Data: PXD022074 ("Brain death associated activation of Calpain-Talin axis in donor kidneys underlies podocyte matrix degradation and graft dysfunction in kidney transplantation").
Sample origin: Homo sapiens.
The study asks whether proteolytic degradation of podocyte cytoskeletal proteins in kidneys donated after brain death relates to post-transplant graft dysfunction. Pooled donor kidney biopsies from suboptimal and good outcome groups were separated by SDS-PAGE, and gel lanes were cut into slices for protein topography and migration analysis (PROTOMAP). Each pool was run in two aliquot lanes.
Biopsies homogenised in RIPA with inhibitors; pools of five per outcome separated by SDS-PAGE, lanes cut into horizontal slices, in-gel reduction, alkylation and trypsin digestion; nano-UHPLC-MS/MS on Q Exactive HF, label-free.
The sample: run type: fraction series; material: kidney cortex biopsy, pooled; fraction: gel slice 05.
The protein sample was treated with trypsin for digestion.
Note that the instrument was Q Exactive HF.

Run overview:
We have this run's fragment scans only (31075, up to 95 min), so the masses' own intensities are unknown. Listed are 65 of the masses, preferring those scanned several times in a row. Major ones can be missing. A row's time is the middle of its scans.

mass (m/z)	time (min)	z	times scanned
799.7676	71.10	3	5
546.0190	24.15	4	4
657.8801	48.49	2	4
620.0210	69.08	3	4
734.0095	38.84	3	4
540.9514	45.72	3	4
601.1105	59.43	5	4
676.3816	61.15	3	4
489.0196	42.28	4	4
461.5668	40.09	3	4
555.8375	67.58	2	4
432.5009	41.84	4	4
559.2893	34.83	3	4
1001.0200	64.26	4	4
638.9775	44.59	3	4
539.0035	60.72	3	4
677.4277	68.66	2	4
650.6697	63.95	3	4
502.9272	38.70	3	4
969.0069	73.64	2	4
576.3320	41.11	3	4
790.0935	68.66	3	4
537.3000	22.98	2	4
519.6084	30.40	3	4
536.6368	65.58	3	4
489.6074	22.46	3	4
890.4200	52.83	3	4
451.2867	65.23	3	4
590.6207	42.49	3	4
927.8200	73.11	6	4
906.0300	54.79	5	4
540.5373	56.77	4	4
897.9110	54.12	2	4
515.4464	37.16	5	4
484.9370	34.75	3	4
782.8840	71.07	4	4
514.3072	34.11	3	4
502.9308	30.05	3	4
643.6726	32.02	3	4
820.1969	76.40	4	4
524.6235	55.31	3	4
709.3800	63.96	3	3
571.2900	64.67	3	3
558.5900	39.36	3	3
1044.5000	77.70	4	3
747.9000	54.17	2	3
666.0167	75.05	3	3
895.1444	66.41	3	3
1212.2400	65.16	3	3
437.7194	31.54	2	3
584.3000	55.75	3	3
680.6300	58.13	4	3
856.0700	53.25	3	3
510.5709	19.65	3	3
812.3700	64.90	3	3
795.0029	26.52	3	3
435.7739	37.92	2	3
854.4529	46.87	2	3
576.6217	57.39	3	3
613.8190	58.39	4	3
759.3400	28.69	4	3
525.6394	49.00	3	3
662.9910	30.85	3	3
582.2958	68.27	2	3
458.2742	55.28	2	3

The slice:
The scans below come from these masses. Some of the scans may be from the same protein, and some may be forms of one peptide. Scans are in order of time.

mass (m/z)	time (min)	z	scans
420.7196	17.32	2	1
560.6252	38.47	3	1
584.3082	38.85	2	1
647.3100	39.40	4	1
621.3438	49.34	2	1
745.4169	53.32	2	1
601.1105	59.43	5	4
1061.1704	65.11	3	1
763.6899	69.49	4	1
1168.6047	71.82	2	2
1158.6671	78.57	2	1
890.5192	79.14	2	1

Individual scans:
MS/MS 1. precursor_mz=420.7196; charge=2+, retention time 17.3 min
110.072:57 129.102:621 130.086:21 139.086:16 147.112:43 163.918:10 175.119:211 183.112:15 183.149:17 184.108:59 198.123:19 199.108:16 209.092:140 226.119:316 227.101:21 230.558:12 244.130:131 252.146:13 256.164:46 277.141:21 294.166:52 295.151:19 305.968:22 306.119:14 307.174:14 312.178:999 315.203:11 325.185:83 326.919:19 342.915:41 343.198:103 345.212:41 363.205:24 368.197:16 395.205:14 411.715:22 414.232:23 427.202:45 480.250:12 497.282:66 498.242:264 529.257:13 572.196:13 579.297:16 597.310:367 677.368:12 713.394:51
Proposed peptides:
- DKVADHR	0.99
Source protein: Laminin subunit gamma-1 (LAMC1, P11047)
Fragment matches:
ion	m/z
Imm-H	110.072
y1	175.119
b4-NH3 2+	199.108
b2-H2O	226.119
b2-NH3	227.101
b2	244.130
y2-H2O	294.166
y2-NH3	295.151
y2	312.178
a3	315.203
b3-H2O	325.185
b3	343.198
y6 2+	363.205
parent-H2O 2+	411.715
b4	414.232
y3	427.202
y4	498.242
b5	529.257
y5-H2O	579.297
y5	597.310

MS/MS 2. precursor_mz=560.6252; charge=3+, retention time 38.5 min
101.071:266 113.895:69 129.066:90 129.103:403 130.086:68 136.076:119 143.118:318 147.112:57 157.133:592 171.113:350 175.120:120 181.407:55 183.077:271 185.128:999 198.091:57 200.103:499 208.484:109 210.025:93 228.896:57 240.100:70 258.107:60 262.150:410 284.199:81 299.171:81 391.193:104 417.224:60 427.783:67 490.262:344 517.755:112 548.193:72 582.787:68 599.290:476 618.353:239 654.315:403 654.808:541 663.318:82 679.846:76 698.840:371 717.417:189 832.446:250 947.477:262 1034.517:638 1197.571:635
Proposed peptides:
- IAVAQYSDDVKVESR	0.99
Source protein: Collagen alpha-3(VI) chain (COL6A3, P12111)
Fragment matches:
ion	m/z
Imm-Q	101.071
Imm-Y	136.076
internal AV-CO	143.118
a2	157.133
internal AV	171.113
y1	175.120
b2	185.128
internal AQ	200.103
y2	262.150
b3	284.199
internal VAQ	299.171
y3	391.193
y4	490.262
y9 2+	517.755
y10 2+	599.290
y5	618.353
y11-H2O 2+	654.315
y11-NH3 2+	654.808
y11 2+	663.318
y12 2+	698.840
y6	717.417
y7	832.446
y8	947.477
y9	1034.517
y10	1197.571

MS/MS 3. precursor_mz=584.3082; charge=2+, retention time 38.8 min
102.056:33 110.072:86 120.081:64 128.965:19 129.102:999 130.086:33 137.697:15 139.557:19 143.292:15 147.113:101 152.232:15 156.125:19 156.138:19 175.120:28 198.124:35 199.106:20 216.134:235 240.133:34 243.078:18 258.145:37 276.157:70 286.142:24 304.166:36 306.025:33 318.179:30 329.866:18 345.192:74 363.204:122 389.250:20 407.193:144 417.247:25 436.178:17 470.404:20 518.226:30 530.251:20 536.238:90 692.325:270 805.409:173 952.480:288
Proposed peptides:
- SKFLGVEMEK	0.99
Source protein: Ras GTPase-activating-like protein IQGAP2 (IQGAP2, Q13576)
Fragment matches:
ion	m/z
Imm-E	102.056
Imm-F	120.081
y1-H2O	129.102
y1-NH3	130.086
y1	147.113
b2-H2O	198.124
b2-NH3	199.106
b2	216.134
y2-H2O	258.145
y2	276.157
internal GVE	286.142
internal FLG	318.179
b3-H2O	345.192
b3	363.204
y3	407.193
internal FLGV	417.247
y4-H2O	518.226
y4	536.238
y6	692.325
y7	805.409
y8	952.480

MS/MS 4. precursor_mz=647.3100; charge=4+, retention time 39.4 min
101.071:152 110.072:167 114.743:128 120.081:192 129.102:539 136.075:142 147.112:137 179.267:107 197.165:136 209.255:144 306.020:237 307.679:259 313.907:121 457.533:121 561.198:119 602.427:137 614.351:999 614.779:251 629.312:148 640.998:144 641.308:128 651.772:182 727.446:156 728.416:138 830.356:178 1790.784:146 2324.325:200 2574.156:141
Proposed peptides:
- TPEEMKHSQSM(ox)IEDAQLPLEQK selected as M+1	0.30
- TPEEM(ox)KHSQSMIEDAQLPLEQK selected as M+1	0.25
The fragments leave the site open.
Source protein: Ras GTPase-activating-like protein IQGAP2 (IQGAP2, Q13576), if the peptide is right
Fragment matches for the leading candidate:
ion	m/z
Imm-Q	101.071
Imm-H	110.072
y1-H2O	129.102
y1	147.112
y5 2+	307.679
y5	614.351
b11 2+	651.772
y6	727.446
b14 2+	830.356

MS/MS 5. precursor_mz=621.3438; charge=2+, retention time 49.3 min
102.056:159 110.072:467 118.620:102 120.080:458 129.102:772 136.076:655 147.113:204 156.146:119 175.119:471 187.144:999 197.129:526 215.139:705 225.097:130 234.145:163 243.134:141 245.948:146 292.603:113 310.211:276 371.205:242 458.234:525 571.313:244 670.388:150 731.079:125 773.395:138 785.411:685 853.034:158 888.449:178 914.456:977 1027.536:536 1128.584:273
Proposed peptides:
- ITLEDVISHSK	0.99
Source protein: Ras GTPase-activating-like protein IQGAP2 (IQGAP2, Q13576)
Fragment matches:
ion	m/z
Imm-E	102.056
Imm-H	110.072
y1-H2O	129.102
y1	147.113
a2	187.144
b2-H2O	197.129
b2	215.139
internal SH	225.097
y2	234.145
internal LE	243.134
b3-H2O	310.211
y3	371.205
y4	458.234
y5	571.313
y6	670.388
y7	785.411
y8	914.456
y9	1027.536
y10	1128.584

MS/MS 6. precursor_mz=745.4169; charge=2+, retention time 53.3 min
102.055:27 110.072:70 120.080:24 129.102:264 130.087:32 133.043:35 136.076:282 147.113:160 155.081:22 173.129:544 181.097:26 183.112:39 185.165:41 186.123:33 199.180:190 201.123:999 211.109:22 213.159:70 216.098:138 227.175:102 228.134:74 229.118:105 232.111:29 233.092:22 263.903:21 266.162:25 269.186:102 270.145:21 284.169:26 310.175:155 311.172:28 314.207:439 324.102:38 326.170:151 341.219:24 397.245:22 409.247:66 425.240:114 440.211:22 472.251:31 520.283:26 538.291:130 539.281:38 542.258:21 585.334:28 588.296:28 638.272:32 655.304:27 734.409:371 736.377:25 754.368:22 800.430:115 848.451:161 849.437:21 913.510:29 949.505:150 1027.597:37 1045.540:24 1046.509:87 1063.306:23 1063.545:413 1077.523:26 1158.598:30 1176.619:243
Proposed peptides:
- SLIINTNPVEVYK	0.99
Source protein: Ras GTPase-activating-like protein IQGAP2 (IQGAP2, Q13576)
Fragment matches:
ion	m/z
Imm-E	102.055
y1-H2O	129.102
y1-NH3	130.087
Imm-Y	136.076
y1	147.113
a2	173.129
b2-H2O	183.112
internal LI-CO	199.180
b2	201.123
internal VE-H2O	211.109
internal NT	216.098
internal LI	227.175
internal IN	228.134
internal VE	229.118
y2	310.175
internal NPV	311.172
b3	314.207
internal PVE	326.170
internal IIN	341.219
y3	409.247
internal PVEV	425.240
internal NPVE	440.211
y4-H2O	520.283
y4	538.291
y6	734.409
y7	848.451
y8	949.505
y9-H2O	1045.540
y9-NH3	1046.509
y9	1063.545
y10-H2O	1158.598
y10	1176.619

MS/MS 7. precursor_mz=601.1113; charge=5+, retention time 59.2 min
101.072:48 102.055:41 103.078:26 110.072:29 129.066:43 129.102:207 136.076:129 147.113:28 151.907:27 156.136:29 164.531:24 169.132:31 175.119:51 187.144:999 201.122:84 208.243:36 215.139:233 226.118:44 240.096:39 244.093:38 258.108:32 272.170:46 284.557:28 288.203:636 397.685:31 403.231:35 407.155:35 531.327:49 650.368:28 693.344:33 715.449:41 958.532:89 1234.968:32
Proposed peptides:
- TLEQTGHVSSENKYQDILNEIAKDIR	0.90
Source protein: Ras GTPase-activating-like protein IQGAP2 (IQGAP2, Q13576)
Fragment matches:
ion	m/z
Imm-Q	101.072
Imm-E	102.055
Imm-H	110.072
Imm-Y	136.076
y1	175.119
a2	187.144
b2	215.139
internal EQ-H2O	240.096
internal EN	244.093
internal EQ	258.108
y2	288.203
y3	403.231
internal YQD	407.155
y4	531.327
y11 2+	650.368
y6	715.449
y8	958.532

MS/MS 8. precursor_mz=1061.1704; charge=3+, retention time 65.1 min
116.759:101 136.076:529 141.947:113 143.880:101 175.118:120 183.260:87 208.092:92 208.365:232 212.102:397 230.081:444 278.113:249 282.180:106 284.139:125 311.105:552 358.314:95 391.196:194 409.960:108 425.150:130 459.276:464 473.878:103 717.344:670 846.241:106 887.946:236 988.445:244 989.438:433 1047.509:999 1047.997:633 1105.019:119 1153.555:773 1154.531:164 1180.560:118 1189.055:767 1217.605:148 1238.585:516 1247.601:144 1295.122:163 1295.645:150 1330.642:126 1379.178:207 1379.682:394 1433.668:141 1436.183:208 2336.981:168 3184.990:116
Proposed peptides:
- YM(ox)NPAIVAPDGFDIIDMTAGGQINSDQRR	0.90
Source protein: Ras GTPase-activating-like protein IQGAP2 (IQGAP2, Q13576)
Fragment matches:
ion	m/z
Imm-Y	136.076
y1	175.118
internal NP	212.102
internal PAI	282.180
b2	311.105
b3	425.150
y3	459.276
y13 2+	717.344
y16 2+	887.946
y19 2+	1047.509
y20 2+	1105.019
y21 2+	1153.555
y22-NH3 2+	1180.560
y22 2+	1189.055
y23 2+	1238.585
y24 2+	1295.122
y25 2+	1330.642
y26 2+	1379.178
y26 2+ isotope	1379.682
y13	1433.668
y27 2+	1436.183

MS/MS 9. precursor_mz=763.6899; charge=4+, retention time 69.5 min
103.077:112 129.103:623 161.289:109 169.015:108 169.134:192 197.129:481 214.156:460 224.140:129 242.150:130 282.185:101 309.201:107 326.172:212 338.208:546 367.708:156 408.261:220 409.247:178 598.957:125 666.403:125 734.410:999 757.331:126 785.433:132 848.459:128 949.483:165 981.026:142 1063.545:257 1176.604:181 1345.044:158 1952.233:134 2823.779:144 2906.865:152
Against scan 6, the neutral mass is about 1561.91 Da heavier. Recurring here: that scan's y3, y6, y7, y8, y9 and y10.
Proposed peptides:
- QLLAPVVKEIIDDKSLIINTNPVEVYK	0.90
Source protein: Ras GTPase-activating-like protein IQGAP2 (IQGAP2, Q13576)
Fragment matches:
ion	m/z
y1-H2O	129.103
internal PV-CO	169.134
internal PV	197.129
a2	214.156
b2-H2O	224.140
b2	242.150
internal PVE	326.172
b3-NH3	338.208
y6 2+	367.708
b4-H2O	408.261
y3	409.247
y6	734.410
y7	848.459
y8	949.483
y17 2+	981.026
y9	1063.545
y10	1176.604

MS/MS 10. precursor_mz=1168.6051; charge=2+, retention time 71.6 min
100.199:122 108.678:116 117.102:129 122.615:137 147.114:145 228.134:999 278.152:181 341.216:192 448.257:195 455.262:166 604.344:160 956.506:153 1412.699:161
Proposed peptides:
- VQLNIQDLLQM(ox)QYEGVAVMK	0.90
Source protein: Ras GTPase-activating-like protein IQGAP2 (IQGAP2, Q13576)
Fragment matches:
ion	m/z
y1	147.114
b2	228.134
y2	278.152
b3	341.216
y4	448.257
b4	455.262
y6	604.344
y12	1412.699

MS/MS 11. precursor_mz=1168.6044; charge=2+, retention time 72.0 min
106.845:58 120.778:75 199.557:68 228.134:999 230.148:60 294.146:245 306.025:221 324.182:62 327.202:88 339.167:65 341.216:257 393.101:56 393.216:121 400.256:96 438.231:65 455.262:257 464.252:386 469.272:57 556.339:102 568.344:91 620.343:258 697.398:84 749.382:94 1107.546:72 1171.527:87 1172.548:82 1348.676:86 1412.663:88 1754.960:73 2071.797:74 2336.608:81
The same precursor as scan 10 and at about the same time. A modification may sit on another residue here, which would move the fragments between the two sites. Recurring here: that scan's b2, b3 and b4.
Proposed peptides:
- VQLNIQDLLQMQYEGVAVM(ox)K	0.99
Source protein: Ras GTPase-activating-like protein IQGAP2 (IQGAP2, Q13576)
Fragment matches:
ion	m/z
b2	228.134
y2-CH4SO	230.148
y2	294.146
internal GVAV	327.202
b3	341.216
y3	393.216
y4-CH4SO	400.256
b4-NH3	438.231
b4	455.262
y4	464.252
internal QLNI	469.272
y6-CH4SO	556.339
b5	568.344
y6	620.343
y7	749.382
y10-CH4SO	1107.546

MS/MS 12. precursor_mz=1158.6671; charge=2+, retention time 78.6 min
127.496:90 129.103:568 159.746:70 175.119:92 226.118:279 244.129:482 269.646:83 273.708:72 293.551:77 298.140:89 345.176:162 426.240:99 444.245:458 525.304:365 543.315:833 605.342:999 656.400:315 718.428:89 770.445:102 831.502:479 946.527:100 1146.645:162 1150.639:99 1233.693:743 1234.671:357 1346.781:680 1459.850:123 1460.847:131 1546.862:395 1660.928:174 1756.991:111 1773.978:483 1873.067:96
Proposed peptides:
- VTDKVLNSIISSLDLLPYGLR	0.99
Source protein: Ras GTPase-activating-like protein IQGAP2 (IQGAP2, Q13576)
Fragment matches:
ion	m/z
y1	175.119
internal DK	244.129
b3-H2O	298.140
internal TDK	345.176
b4-H2O	426.240
b4	444.245
b5-H2O	525.304
b5	543.315
y5	605.342
b6	656.400
y6	718.428
b7	770.445
y7	831.502
y8	946.527
y10	1146.645
y11	1233.693
y12	1346.781
y13	1459.850
y13 isotope	1460.847
y14	1546.862
y15	1660.928
y16-NH3	1756.991
y16	1773.978
y17	1873.067

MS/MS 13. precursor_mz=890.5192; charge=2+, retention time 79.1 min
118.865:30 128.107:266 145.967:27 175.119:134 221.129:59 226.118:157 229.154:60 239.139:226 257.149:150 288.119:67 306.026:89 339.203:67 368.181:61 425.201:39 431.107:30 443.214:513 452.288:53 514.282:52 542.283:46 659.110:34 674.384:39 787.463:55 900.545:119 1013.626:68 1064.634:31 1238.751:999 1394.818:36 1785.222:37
Proposed peptides:
- (ac)-ITEGVPQLLIVLTADR	0.85
Source protein: Collagen alpha-3(VI) chain (COL6A3, P12111)
Fragment matches:
ion	m/z
a1	128.107
y1	175.119
internal PQ	226.118
a2	229.154
b2-H2O	239.139
b2	257.149
internal TEG	288.119
internal PQL	339.203
b3-H2O	368.181
b4-H2O	425.201
b4	443.214
internal PQLL	452.288
b5	542.283
y6	674.384
y7	787.463
y8	900.545
y9	1013.626
y11	1238.751
y13	1394.818

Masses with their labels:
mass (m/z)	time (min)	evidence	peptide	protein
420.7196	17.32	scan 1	DKVADHR	LAMC1
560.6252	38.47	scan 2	IAVAQYSDDVKVESR	COL6A3
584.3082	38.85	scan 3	SKFLGVEMEK	IQGAP2
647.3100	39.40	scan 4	TPEEMKHSQSM(ox)IEDAQLPLEQK selected as M+1 (only a guess)	IQGAP2, if the peptide is right
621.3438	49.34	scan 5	ITLEDVISHSK	IQGAP2
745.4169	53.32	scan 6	SLIINTNPVEVYK	IQGAP2
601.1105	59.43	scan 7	TLEQTGHVSSENKYQDILNEIAKDIR	IQGAP2
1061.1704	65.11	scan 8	YM(ox)NPAIVAPDGFDIIDMTAGGQINSDQRR	IQGAP2
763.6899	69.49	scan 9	QLLAPVVKEIIDDKSLIINTNPVEVYK	IQGAP2
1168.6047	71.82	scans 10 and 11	VQLNIQDLLQMQYEGVAVM(ox)K	IQGAP2
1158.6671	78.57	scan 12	VTDKVLNSIISSLDLLPYGLR	IQGAP2
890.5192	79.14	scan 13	(ac)-ITEGVPQLLIVLTADR	COL6A3

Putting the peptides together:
- Scans 2 and 13: 2 peptides of Collagen alpha-3(VI) chain (COL6A3, P12111). These scans cover residues 875-889 and 1128-1143 of its 3177 residues.
- Scans 3, 5, 6, 7, 8, 9, 10, 11 and 12: 8 peptides of Ras GTPase-activating-like protein IQGAP2 (IQGAP2, Q13576). These scans cover residues 840-850, 983-1009, 1054-1074, 1108-1136, 1380-1405 and 1523-1552 of its 1575 residues. Scan 4 may belong here too.